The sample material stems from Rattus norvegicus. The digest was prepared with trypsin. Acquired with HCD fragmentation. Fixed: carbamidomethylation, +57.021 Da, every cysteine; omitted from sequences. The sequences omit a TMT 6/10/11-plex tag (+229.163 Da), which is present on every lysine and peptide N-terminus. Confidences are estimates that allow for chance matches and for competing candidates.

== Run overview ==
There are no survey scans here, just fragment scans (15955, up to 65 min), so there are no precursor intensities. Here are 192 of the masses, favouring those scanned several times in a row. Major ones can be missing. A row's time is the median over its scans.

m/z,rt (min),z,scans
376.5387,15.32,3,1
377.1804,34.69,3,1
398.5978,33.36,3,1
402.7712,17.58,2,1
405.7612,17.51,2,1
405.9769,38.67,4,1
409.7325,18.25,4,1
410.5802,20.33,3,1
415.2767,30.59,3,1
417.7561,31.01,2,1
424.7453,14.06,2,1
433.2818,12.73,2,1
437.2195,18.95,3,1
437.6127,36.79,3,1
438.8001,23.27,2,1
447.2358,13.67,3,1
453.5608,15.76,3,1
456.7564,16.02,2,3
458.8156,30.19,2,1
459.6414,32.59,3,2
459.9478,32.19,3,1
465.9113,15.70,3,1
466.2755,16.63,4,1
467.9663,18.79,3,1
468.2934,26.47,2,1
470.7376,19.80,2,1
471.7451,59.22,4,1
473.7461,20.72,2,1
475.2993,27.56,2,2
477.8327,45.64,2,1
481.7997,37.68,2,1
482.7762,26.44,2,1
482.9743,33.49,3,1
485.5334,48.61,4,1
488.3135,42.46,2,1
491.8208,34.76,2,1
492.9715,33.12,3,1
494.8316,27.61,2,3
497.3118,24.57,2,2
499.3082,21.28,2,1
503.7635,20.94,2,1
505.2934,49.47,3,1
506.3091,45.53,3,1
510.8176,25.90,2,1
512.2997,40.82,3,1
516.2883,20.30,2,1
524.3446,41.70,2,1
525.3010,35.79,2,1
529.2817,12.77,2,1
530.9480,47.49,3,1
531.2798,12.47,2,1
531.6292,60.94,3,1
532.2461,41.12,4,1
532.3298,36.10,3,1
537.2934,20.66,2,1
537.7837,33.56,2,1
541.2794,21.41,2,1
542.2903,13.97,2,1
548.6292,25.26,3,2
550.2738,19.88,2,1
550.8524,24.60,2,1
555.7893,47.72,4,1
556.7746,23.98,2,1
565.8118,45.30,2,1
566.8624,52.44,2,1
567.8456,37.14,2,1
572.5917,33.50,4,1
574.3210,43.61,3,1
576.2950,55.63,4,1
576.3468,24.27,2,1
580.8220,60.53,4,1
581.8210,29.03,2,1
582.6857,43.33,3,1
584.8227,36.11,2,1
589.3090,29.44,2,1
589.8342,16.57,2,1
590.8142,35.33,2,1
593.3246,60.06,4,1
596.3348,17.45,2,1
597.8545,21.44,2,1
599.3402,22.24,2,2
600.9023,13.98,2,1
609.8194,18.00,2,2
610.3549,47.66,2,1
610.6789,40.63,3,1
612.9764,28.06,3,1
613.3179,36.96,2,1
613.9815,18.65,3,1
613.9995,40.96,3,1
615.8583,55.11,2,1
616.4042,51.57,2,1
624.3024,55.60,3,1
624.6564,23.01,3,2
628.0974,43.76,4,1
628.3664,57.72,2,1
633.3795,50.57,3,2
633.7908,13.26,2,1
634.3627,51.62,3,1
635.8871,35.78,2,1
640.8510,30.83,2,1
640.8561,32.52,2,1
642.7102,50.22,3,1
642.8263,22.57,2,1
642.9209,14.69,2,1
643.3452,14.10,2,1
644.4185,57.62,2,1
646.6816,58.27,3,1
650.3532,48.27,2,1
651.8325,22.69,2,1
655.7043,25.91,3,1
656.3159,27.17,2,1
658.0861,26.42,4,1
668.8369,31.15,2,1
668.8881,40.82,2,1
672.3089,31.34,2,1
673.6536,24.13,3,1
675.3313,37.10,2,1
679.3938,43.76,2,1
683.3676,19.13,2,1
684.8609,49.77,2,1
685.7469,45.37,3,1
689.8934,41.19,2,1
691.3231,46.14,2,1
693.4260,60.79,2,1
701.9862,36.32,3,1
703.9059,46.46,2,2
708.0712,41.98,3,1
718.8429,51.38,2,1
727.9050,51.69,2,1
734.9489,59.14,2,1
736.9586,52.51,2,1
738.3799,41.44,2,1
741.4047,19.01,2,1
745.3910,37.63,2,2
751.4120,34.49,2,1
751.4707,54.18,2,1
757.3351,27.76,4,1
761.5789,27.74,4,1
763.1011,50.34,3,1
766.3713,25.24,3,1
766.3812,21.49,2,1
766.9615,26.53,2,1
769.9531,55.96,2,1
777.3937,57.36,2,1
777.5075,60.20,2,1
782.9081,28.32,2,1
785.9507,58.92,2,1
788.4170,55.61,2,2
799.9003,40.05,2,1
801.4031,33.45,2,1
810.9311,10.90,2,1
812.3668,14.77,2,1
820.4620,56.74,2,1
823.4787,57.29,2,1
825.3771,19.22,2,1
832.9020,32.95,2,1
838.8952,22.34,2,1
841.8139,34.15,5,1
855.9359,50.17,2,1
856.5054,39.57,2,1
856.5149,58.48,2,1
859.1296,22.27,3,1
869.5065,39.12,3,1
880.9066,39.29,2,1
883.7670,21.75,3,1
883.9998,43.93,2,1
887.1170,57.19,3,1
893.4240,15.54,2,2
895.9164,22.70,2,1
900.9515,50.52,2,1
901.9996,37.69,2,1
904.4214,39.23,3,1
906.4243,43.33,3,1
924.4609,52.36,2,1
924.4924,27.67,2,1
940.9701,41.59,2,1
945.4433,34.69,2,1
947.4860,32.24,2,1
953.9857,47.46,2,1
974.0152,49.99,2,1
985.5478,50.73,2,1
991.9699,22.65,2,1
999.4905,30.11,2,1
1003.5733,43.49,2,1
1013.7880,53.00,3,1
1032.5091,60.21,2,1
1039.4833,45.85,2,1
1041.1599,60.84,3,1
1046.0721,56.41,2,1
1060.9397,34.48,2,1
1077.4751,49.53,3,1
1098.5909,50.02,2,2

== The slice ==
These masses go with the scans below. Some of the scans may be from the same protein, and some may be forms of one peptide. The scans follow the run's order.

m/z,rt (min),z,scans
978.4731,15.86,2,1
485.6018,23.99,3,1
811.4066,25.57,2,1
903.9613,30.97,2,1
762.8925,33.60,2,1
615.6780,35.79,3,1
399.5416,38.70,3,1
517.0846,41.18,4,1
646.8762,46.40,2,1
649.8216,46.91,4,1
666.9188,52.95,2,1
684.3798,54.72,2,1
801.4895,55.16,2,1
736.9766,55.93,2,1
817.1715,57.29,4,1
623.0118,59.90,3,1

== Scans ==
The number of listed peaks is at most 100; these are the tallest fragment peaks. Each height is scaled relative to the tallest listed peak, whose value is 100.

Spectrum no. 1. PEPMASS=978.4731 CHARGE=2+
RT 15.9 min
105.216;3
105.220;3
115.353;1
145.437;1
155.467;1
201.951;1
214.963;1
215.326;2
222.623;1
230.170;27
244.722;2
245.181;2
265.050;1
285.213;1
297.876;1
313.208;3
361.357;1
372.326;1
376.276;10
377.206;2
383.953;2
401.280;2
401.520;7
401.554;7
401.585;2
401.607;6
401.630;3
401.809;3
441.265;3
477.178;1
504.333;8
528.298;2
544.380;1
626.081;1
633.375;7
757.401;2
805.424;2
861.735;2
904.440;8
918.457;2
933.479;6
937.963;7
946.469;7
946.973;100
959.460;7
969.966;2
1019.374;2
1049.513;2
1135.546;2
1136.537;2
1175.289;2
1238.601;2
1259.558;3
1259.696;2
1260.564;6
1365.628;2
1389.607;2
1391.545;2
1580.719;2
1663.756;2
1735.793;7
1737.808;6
Match: M[Oxidation]QSTQSDQGDEQK, probability 0.90
Source protein: DNA helicase B (Helb, D4AAN8)
Annotation:
y1	376.276
y2	504.333
y3	633.375
y5	805.424
y6	933.479
y8	1135.546
b1	377.206
b2-CH4SO	441.265
b3-CH4SO	528.298
b5-CH4SO	757.401
b7-CH4SO	959.460
parent-CH4SO++	946.469
parent-NH3++	969.966
intact tag	230.170

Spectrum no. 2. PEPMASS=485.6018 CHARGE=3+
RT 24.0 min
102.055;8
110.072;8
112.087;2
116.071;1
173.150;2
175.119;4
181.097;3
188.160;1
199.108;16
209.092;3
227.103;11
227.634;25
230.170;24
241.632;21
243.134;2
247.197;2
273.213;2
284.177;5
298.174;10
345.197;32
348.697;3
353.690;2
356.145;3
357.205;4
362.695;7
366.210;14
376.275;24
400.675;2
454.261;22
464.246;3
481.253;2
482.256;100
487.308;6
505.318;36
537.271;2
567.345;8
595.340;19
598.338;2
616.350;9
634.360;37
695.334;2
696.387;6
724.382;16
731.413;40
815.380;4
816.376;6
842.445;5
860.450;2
Match: DHLEPEEK, probability 0.99
Source protein: HIRA interacting protein 3 (Hirip3, E9PSX7)
Annotation:
y1	376.275
y2	505.318
y3	634.360
y4	731.413
y4++	366.210
y5	860.450
b1	345.197
b2	482.256
b2++	241.632
b3	595.340
b3++	298.174
b4	724.382
b4++	362.695
y2-H2O	487.308
y3-H2O	616.350
y4-H2O++	357.205
y5-H2O	842.445
b2-H2O	464.246
b4-H2O++	353.690
a2	454.261
a3	567.345
a4	696.387
internal EP-CO	199.108
internal EP-H2O	209.092
internal EP	227.103
internal LE	243.134
internal EPE	356.145
imm(E)	102.055
imm(H)	110.072
intact tag	230.170

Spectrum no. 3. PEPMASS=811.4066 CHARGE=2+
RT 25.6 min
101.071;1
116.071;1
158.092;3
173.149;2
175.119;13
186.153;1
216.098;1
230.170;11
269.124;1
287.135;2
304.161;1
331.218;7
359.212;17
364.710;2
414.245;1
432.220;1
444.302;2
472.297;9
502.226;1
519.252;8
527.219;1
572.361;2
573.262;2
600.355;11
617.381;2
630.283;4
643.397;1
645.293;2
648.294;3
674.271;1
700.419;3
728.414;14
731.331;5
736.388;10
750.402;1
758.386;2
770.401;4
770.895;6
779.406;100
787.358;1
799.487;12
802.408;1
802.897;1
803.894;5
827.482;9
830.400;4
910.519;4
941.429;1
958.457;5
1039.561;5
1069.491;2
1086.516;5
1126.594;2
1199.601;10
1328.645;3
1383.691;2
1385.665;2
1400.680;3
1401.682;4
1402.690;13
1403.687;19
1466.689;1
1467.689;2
Match: ELQQVM[Oxidation]ESQER, probability 0.99
Source protein: RCG28487 (Gbp7, A6HW64)
Annotation:
y1	175.119
y2	304.161
y3	432.220
y4	519.252
y5	648.294
b1	359.212
b2	472.297
b3	600.355
b4	728.414
b5	827.482
y1-NH3	158.092
y2-NH3	287.135
y4-NH3	502.226
y5-H2O	630.283
y6-CH4SO	731.331
y7-CH4SO	830.400
y8-CH4SO	958.457
y9-CH4SO	1086.516
y10-CH4SO	1199.601
b6-CH4SO	910.519
b7-CH4SO	1039.561
b8-CH4SO	1126.594
b10-CH4SO	1383.691
a1	331.218
a2	444.302
a3	572.361
a4	700.419
a5	799.487
parent-CH4SO++	779.406
parent-H2O++	802.408
parent-NH3++	802.897
imm(Q)	101.071
intact tag	230.170

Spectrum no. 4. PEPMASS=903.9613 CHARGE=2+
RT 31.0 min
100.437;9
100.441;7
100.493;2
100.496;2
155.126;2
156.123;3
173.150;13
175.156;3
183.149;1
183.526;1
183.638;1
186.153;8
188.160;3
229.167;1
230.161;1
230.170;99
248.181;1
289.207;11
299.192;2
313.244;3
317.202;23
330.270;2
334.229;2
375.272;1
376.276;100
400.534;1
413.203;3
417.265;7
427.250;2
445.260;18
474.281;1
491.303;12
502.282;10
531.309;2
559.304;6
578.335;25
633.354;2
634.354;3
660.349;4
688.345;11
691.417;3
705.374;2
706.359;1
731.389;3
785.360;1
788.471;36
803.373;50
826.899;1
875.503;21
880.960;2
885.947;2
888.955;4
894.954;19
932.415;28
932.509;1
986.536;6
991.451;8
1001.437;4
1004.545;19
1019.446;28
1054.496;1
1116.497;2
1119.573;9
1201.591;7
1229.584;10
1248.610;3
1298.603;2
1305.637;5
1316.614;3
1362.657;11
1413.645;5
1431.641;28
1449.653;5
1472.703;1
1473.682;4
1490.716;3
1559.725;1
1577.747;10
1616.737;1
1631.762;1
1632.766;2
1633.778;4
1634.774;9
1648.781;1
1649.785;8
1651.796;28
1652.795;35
Match: SQGGEDESPLSDK, probability 0.99
Source protein: Repressor of RNA polymerase III transcription MAF1 homolog (Maf1, Q5XIH0)
Annotation:
y1	376.276
y2	491.303
y3	578.335
y4	691.417
y5	788.471
y6	875.503
y7	1004.545
y8	1119.573
y9	1248.610
y10	1305.637
y11	1362.657
y12	1490.716
b1	317.202
b2	445.260
b3	502.282
b4	559.304
b5	688.345
b6	803.373
b7	932.415
b8	1019.446
b9	1116.497
b10	1229.584
b11	1316.614
b12	1431.641
y7-H2O	986.536
y12-H2O	1472.703
y12-NH3	1473.682
b2-H2O	427.250
b6-H2O	785.360
b8-H2O	1001.437
b11-H2O	1298.603
a1	289.207
a2	417.265
a4	531.309
a5	660.349
a8	991.451
a10	1201.591
parent-H2O++	894.954
internal PLSD	413.203
intact tag	230.170

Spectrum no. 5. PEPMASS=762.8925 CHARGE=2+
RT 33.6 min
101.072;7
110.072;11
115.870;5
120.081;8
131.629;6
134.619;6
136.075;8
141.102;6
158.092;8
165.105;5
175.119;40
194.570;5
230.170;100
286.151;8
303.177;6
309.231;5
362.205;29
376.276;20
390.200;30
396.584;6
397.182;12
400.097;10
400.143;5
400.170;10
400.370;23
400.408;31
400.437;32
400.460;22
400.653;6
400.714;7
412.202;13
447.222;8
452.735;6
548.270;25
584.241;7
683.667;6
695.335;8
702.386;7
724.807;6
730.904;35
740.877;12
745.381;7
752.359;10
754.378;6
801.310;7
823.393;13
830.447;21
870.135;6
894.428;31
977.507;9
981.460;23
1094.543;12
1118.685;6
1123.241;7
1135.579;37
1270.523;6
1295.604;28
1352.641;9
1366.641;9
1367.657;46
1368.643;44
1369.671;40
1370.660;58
Match: CGTFGAASLQQR, probability 0.99
Source protein: Dynein axonemal assembly factor 10 (Dnaaf10, A0ABK0LB32)
Annotation:
y1	175.119
y2	303.177
y6	702.386
y8	830.447
y9	977.507
y11	1135.579
b1	390.200
b2	447.222
b3	548.270
b4	695.335
b5	752.359
b6	823.393
b7	894.428
b8	981.460
b9	1094.543
y1-NH3	158.092
y2-NH3	286.151
a1	362.205
parent-NH3++	754.378
imm(Q)	101.072
imm(F)	120.081
intact tag	230.170

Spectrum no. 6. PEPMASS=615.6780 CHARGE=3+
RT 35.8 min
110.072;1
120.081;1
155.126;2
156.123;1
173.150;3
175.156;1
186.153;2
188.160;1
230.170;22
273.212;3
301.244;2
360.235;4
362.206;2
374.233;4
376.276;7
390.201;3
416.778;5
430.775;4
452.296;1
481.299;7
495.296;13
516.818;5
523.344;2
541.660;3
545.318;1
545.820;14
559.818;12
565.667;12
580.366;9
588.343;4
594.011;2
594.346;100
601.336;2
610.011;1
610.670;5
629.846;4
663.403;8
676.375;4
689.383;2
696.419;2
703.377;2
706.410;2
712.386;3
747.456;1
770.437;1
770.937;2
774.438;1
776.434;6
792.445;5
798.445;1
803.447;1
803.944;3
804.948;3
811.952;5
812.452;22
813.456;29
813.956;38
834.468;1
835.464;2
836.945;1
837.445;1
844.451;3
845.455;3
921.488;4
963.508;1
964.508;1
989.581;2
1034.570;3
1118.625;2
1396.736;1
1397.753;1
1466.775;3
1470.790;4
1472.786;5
Match: CKLEEM[Oxidation]GFK, probability 0.90
Source protein: Septin-11 (Septin11, B3GNI6)
Annotation:
y1	376.276
y2	523.344
y3	580.366
b1	390.201
b2	747.456
b2++	374.233
b3++	430.775
b4	989.581
b4++	495.296
b5	1118.625
b5++	559.818
y4-CH4SO	663.403
y5-CH4SO	792.445
y6-CH4SO	921.488
y7-CH4SO	1034.570
a1	362.206
parent-CH4SO+++	594.346
imm(F)	120.081
intact tag	230.170

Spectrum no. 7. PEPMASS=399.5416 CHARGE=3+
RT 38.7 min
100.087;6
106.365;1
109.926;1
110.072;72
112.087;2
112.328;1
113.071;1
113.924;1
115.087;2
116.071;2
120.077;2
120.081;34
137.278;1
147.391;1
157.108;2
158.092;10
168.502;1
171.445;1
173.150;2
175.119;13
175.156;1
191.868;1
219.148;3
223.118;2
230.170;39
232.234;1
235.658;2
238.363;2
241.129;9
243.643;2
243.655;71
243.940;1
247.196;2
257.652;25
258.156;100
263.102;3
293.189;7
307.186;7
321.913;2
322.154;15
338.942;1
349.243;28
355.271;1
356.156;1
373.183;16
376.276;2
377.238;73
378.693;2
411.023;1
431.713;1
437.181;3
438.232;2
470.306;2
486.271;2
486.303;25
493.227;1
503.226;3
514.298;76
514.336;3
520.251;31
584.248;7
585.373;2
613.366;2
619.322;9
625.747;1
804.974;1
Match: FHVFDM[Oxidation]R, probability 0.99
Source protein: Dynein axonemal assembly factor 10 (Dnaaf10, A0ABK0LB32)
Annotation:
y1	175.119
y2	322.154
y3	437.181
y4	584.248
b1	377.238
b2	514.298
b2++	257.652
b3	613.366
b3++	307.186
b5++	438.232
y1-H2O	157.108
y1-NH3	158.092
y2-CH4SO	258.156
y3-CH4SO	373.183
y4-CH4SO	520.251
y5-CH4SO	619.322
a1	349.243
a2	486.303
a3	585.373
internal FD	263.102
imm(H)	110.072
imm(R-NH3)	112.087
imm(F)	120.081
intact tag	230.170

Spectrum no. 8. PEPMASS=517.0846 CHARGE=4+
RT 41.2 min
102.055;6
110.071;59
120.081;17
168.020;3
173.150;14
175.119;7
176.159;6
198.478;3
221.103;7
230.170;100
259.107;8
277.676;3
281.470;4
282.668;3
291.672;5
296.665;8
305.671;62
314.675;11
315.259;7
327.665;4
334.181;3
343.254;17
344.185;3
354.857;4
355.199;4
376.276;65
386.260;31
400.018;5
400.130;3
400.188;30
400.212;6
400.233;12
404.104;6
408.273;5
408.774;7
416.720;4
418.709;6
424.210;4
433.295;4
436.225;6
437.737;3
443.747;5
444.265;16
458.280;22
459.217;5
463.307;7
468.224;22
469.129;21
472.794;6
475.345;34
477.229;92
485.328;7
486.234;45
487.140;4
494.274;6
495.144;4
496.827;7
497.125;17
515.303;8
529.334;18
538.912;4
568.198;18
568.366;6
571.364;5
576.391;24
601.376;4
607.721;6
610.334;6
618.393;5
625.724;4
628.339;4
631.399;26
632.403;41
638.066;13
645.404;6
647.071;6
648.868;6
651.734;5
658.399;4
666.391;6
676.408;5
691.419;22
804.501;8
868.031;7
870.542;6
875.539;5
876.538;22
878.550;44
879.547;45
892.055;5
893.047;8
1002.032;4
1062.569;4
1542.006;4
Match: none found

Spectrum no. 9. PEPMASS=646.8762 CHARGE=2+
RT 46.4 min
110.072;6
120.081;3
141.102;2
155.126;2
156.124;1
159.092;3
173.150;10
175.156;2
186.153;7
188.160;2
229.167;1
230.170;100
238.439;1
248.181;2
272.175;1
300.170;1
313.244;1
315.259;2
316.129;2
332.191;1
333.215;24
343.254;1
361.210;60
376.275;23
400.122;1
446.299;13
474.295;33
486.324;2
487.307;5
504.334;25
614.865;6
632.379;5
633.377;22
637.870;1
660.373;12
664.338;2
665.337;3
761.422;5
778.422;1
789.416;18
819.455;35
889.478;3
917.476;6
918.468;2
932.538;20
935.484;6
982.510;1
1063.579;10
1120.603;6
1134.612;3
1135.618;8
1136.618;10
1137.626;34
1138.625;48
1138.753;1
Match: no confident match

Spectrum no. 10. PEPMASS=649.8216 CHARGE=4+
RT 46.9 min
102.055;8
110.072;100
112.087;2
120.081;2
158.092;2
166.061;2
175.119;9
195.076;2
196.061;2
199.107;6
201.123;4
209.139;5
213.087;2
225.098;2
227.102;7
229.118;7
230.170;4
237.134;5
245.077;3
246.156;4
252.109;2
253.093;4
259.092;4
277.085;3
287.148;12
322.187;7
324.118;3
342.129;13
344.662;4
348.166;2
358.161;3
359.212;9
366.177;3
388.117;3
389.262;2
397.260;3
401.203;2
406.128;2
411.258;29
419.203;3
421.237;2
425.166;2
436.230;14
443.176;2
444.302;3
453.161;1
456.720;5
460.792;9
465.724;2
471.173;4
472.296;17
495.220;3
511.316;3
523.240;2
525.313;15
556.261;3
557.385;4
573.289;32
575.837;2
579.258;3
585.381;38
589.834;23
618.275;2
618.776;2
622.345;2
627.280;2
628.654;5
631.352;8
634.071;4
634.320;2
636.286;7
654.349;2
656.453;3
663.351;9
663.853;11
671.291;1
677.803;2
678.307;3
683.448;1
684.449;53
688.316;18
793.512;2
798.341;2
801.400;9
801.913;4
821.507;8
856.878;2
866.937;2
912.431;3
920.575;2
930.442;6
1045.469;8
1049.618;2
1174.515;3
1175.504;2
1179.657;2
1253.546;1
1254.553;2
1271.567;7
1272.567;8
Match: ELLVHVEEM[Oxidation]PEDELDHNFR, probability 0.99
Source protein: RCG28487 (Gbp7, A6HW64)
Annotation:
y1	175.119
y2	322.187
y3	436.230
y4	573.289
y4++	287.148
y5	688.316
y5++	344.662
y6	801.400
y6++	401.203
y7	930.442
y7++	465.724
y8	1045.469
y8++	523.240
y9	1174.515
y10	1271.567
y10++	636.286
b1	359.212
b2	472.296
b3	585.381
b4	684.449
b5	821.507
b5++	411.258
b6	920.575
b6++	460.792
b7	1049.618
b7++	525.313
b8++	589.834
b9++	663.351
y1-NH3	158.092
y3-NH3	419.203
y4-NH3	556.261
y7-H2O	912.431
y7-H2O++	456.720
y10-H2O	1253.546
y10-H2O++	627.280
b9-H2O++	654.349
a2	444.302
a3	557.385
a4	656.453
a5	793.512
internal PE-CO	199.107
internal VE-CO	201.123
internal VH-CO	209.139
internal DH-CO	225.098
internal PE	227.102
internal VE	229.118
internal VH	237.134
internal ED	245.077
internal HN	252.109
internal DH	253.093
internal EE	259.092
internal EM[Oxidation]	277.085
internal PED-H2O	324.118
internal PED	342.129
internal HVE-H2O	348.166
internal VEE	358.161
internal HVE	366.177
internal EEM[Oxidation]-H2O	388.117
internal EEM[Oxidation]	406.128
internal PEDE	471.173
internal HVEE	495.220
imm(E)	102.055
imm(H)	110.072
imm(R-NH3)	112.087
imm(F)	120.081
intact tag	230.170
b9++ isotope	663.853
y10-H2O isotope	1254.553
y10 isotope	1272.567

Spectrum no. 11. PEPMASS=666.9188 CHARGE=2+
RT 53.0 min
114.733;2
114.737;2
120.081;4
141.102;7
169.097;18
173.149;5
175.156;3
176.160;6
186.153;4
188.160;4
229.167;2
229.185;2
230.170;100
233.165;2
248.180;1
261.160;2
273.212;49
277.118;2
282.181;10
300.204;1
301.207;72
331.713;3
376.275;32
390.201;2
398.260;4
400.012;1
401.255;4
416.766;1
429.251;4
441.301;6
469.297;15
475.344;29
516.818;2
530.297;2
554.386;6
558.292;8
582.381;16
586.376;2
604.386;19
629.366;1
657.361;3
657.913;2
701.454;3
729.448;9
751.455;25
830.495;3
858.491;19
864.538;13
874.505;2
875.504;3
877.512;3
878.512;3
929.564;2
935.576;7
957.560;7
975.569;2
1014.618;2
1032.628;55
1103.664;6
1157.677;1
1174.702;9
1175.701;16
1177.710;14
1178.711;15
Match: APALFEVK, probability 0.99
Source protein: Lysosome-associated membrane glycoprotein 1 (Lamp1, P14562)
Annotation:
y1	376.275
y2	475.344
y3	604.386
y4	751.455
y5	864.538
y6	935.576
y7	1032.628
y7++	516.818
b1	301.207
b2	398.260
b3	469.297
b4	582.381
b5	729.448
b6	858.491
b7	957.560
y3-H2O	586.376
y7-H2O	1014.618
a1	273.212
a3	441.301
a4	554.386
a5	701.454
a6	830.495
a7	929.564
parent-H2O++	657.913
internal PA-CO	141.102
internal PA	169.097
internal LF-CO	233.165
internal LF	261.160
internal FE	277.118
internal PAL	282.181
internal LFE	390.201
internal PALF	429.251
internal PALFE	558.292
internal PALFEV	657.361
imm(F)	120.081
intact tag	230.170

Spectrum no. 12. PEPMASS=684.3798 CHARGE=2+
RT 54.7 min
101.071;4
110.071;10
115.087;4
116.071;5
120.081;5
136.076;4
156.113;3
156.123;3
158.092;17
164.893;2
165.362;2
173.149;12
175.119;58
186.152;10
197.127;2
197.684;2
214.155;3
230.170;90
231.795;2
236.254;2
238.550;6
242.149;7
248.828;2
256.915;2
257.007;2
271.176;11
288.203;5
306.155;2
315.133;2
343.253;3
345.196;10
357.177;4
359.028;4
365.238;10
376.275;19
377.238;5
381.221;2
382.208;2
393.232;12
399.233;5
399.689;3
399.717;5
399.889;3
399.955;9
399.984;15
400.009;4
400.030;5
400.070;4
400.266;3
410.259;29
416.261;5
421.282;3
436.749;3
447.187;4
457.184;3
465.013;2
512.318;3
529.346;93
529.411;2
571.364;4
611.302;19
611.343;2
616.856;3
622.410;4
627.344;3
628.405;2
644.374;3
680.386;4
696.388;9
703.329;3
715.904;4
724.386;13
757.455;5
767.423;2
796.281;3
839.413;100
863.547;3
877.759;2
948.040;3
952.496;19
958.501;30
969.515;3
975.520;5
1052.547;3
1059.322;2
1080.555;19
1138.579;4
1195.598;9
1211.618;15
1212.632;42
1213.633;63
Match: YW[Dioxidation]IDIQLR, probability 0.90
Source protein: Pre-mRNA-processing-splicing factor 8 (Prpf8, G3V6H2)
Annotation:
y1	175.119
y2	288.203
y3	416.261
y4	529.346
y5	644.374
y6	757.455
y7	975.520
b1	393.232
b2	611.302
b3	724.386
b4	839.413
b5	952.496
b6	1080.555
y1-NH3	158.092
y2-NH3	271.176
y3-NH3	399.233
y4-NH3	512.318
y5-NH3	627.344
y7-NH3	958.501
a1	365.238
a3	696.388
internal IQ-CO	214.155
internal IQ	242.149
internal DIQ	357.177
internal W[Dioxidation]ID	447.187
imm(Q)	101.071
imm(Y)	136.076
intact tag	230.170

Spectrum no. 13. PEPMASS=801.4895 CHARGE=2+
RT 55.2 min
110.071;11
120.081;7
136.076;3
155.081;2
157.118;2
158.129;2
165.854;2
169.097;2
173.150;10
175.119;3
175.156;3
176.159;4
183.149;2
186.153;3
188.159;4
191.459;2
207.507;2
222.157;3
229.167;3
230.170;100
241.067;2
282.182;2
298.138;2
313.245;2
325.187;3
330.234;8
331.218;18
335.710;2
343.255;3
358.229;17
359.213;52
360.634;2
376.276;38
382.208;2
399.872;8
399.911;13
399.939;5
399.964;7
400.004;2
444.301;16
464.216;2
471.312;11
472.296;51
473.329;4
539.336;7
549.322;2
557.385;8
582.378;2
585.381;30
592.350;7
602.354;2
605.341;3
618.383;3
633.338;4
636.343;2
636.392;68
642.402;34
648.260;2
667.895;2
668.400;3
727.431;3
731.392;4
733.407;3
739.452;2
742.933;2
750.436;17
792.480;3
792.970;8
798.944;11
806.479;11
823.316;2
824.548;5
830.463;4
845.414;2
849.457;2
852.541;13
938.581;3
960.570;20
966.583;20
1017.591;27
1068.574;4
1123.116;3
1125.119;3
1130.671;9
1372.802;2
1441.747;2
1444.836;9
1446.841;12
Match: ELLGPLNPYK, probability 0.99
Source protein: DNA helicase B (Helb, D4AAN8)
Annotation:
y1	376.276
y2	539.336
y3	636.392
y4	750.436
y6	960.570
y7	1017.591
y8	1130.671
b1	359.213
b2	472.296
b3	585.381
b4	642.402
b5	739.452
b6	852.541
b7	966.583
y3-H2O	618.383
y4-NH3	733.407
a1	331.218
a2	444.301
a3	557.385
a6	824.548
a7	938.581
parent-H2O++	792.480
parent-NH3++	792.970
internal GP	155.081
internal PLN	325.187
internal GPLN	382.208
imm(Y)	136.076
intact tag	230.170

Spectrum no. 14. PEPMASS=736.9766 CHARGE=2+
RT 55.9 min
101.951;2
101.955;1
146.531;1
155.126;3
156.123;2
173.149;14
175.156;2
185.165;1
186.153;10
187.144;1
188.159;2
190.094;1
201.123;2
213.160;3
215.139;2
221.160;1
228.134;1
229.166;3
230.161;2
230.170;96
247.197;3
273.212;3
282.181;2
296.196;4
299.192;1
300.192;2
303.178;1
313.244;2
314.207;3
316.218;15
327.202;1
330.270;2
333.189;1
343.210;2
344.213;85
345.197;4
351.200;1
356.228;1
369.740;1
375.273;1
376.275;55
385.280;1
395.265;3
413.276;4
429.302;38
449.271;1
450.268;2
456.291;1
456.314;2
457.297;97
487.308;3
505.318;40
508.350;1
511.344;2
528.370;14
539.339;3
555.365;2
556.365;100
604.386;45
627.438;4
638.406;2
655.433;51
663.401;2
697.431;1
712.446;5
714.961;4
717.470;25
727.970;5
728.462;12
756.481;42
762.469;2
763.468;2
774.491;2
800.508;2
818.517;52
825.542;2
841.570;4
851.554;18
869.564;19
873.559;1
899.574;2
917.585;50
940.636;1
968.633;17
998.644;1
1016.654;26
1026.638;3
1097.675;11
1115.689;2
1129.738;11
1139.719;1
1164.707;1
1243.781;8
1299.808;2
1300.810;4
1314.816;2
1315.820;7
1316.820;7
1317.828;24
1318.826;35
Match: NLVVTIVEK, probability 0.99
Source protein: RCG28487 (Gbp7, A6HW64)
Annotation:
y1	376.275
y2	505.318
y3	604.386
y4	717.470
y5	818.517
y6	917.585
y7	1016.654
y8	1129.738
b1	344.213
b2	457.297
b3	556.365
b4	655.433
b5	756.481
b6	869.564
b7	968.633
b8	1097.675
y2-H2O	487.308
y5-H2O	800.508
y6-H2O	899.574
y7-H2O	998.644
b3-NH3	539.339
b4-NH3	638.406
b6-H2O	851.554
a1	316.218
a2	429.302
a3	528.370
a4	627.438
a6	841.570
a7	940.636
parent-H2O++	727.970
parent-NH3++	728.462
internal LV-CO	185.165
internal TI-CO	187.144
internal VT	201.123
internal LV	213.160
internal TI	215.139
internal VVT-H2O	282.181
internal VTI-H2O	296.196
internal VVT	300.192
internal VTI	314.207
internal LVVT	413.276
intact tag	230.170

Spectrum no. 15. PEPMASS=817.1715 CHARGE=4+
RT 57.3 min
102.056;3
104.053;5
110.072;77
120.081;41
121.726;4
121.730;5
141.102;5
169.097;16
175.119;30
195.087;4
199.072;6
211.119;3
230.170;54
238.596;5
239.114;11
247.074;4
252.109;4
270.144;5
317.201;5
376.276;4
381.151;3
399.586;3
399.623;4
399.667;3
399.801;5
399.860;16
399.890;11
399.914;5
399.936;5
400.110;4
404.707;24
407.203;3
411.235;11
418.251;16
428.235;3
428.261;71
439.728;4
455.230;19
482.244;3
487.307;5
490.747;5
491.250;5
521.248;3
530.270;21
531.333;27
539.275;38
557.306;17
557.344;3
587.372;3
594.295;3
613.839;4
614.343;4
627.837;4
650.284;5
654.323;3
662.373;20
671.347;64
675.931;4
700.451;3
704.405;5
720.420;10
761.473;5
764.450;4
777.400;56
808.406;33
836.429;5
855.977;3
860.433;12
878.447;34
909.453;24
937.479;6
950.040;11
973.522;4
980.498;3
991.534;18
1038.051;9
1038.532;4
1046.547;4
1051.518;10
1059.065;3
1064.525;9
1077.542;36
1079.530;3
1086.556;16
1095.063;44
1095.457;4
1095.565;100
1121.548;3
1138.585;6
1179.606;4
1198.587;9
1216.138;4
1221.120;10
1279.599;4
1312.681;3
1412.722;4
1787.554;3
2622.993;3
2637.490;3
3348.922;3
Match: STLMDTLFNTKFESDPATHNEPGVR, probability 0.99
Source protein: Septin-11 (Septin11, B3GNI6)
Annotation:
y1	175.119
y4	428.261
y5	557.306
y6	671.347
y7	808.406
y7++	404.707
y8	909.453
y8++	455.230
y9	980.498
y9++	490.747
y10	1077.542
y10++	539.275
y12	1279.599
y17++	1064.525
b1	317.201
b2	418.251
b3	531.333
b4	662.373
b5	777.400
b6	878.447
b7	991.534
b11++	855.977
b15++	1095.063
y4-NH3	411.235
y6-NH3	654.323
y10-H2O++	530.270
b6-H2O	860.433
b7-H2O	973.522
b15-NH3++	1086.556
b18-NH3++	1221.120
internal PA-CO	141.102
internal PA	169.097
internal TH-CO	211.119
internal TH	239.114
internal MD	247.074
internal HN	252.109
internal PAT	270.144
internal HNE	381.151
internal PATH	407.203
internal PATHN	521.248
internal PATHNE	650.284
internal FNTK	720.420
imm(E)	102.056
imm(M)	104.053
imm(H)	110.072
imm(F)	120.081
intact tag	230.170
y9++ isotope	491.250
b15++ isotope	1095.565

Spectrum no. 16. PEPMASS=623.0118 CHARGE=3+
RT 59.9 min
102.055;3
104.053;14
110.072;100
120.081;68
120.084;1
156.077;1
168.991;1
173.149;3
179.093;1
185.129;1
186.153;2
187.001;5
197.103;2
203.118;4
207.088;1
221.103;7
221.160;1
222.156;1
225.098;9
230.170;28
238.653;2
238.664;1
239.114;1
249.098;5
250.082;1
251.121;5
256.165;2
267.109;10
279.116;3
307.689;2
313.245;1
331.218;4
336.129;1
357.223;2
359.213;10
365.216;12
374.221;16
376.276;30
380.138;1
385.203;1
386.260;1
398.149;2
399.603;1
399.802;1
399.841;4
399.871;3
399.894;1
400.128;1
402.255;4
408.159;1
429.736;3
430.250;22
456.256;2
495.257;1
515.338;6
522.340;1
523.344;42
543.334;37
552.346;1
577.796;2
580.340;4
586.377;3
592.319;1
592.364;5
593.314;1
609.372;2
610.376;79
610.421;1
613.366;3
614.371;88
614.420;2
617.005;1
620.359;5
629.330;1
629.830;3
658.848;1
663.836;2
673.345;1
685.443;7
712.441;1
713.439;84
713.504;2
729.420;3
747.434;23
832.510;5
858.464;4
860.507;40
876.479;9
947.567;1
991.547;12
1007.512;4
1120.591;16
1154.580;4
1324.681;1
Match: EAIAVFMEHSFK, probability 0.99
Source protein: RCG28487 (Gbp7, A6HW64)
Annotation:
y1	376.276
y2	523.344
y3	610.376
y4	747.434
y4++	374.221
y5	876.479
y6	1007.512
y7	1154.580
y7++	577.796
y9	1324.681
b1	359.213
b2	430.250
b3	543.334
b4	614.371
b5	713.439
b6	860.507
b7	991.547
b8	1120.591
b9++	629.330
y3-H2O	592.364
y4-H2O	729.420
y4-H2O++	365.216
y5-H2O	858.464
y5-H2O++	429.736
y6-H2O++	495.257
b10-H2O++	663.836
a1	331.218
a2	402.255
a3	515.338
a4	586.377
a5	685.443
a6	832.510
parent-H2O+++	617.005
internal AI	185.129
internal HS-CO	197.103
internal HS-H2O	207.088
internal HS	225.098
internal EH-CO	239.114
internal EH-H2O	249.098
internal FM-CO	251.121
internal AIA	256.165
internal EH	267.109
internal FM	279.116
internal MEH-H2O	380.138
internal MEH	398.149
internal FME	408.159
imm(E)	102.055
imm(M)	104.053
imm(H)	110.072
imm(F)	120.081
intact tag	230.170

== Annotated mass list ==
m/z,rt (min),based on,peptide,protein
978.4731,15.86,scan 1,M[Oxidation]QSTQSDQGDEQK,Helb
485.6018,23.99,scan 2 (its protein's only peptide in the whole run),DHLEPEEK,Hirip3 (rests on one peptide)
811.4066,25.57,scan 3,ELQQVM[Oxidation]ESQER,Gbp7
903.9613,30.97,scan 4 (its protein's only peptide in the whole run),SQGGEDESPLSDK,Maf1 (rests on one peptide)
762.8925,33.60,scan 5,CGTFGAASLQQR,Dnaaf10
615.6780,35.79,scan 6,CKLEEM[Oxidation]GFK,Septin11
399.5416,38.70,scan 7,FHVFDM[Oxidation]R,Dnaaf10
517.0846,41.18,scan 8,unlabelled,-
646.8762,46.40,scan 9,unlabelled,-
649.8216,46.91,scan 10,ELLVHVEEM[Oxidation]PEDELDHNFR,Gbp7
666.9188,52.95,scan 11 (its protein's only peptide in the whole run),APALFEVK,Lamp1 (rests on one peptide)
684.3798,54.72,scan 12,YW[Dioxidation]IDIQLR,Prpf8
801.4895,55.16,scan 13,ELLGPLNPYK,Helb
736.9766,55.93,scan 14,NLVVTIVEK,Gbp7
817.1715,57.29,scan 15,STLMDTLFNTKFESDPATHNEPGVR,Septin11
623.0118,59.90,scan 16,EAIAVFMEHSFK,Gbp7

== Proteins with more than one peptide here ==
- Scans 1 and 13: 2 peptides of DNA helicase B (Helb, D4AAN8). These scans cover residues 9-18 and 174-186 of its 1087 residues.
- Scans 3, 10, 14 and 16: 4 peptides of RCG28487 (Gbp7, A6HW64). These scans cover residues 244-262, 362-373, 382-390 and 511-521 of its 627 residues.
- Scans 5 and 7: 2 peptides of Dynein axonemal assembly factor 10 (Dnaaf10, A0ABK0LB32). These scans cover residues 80-91 and 246-252 of its 367 residues.
- Scans 6 and 15: 2 peptides of Septin-11 (Septin11, B3GNI6). These scans cover residues 55-79 and 300-308 of its 431 residues.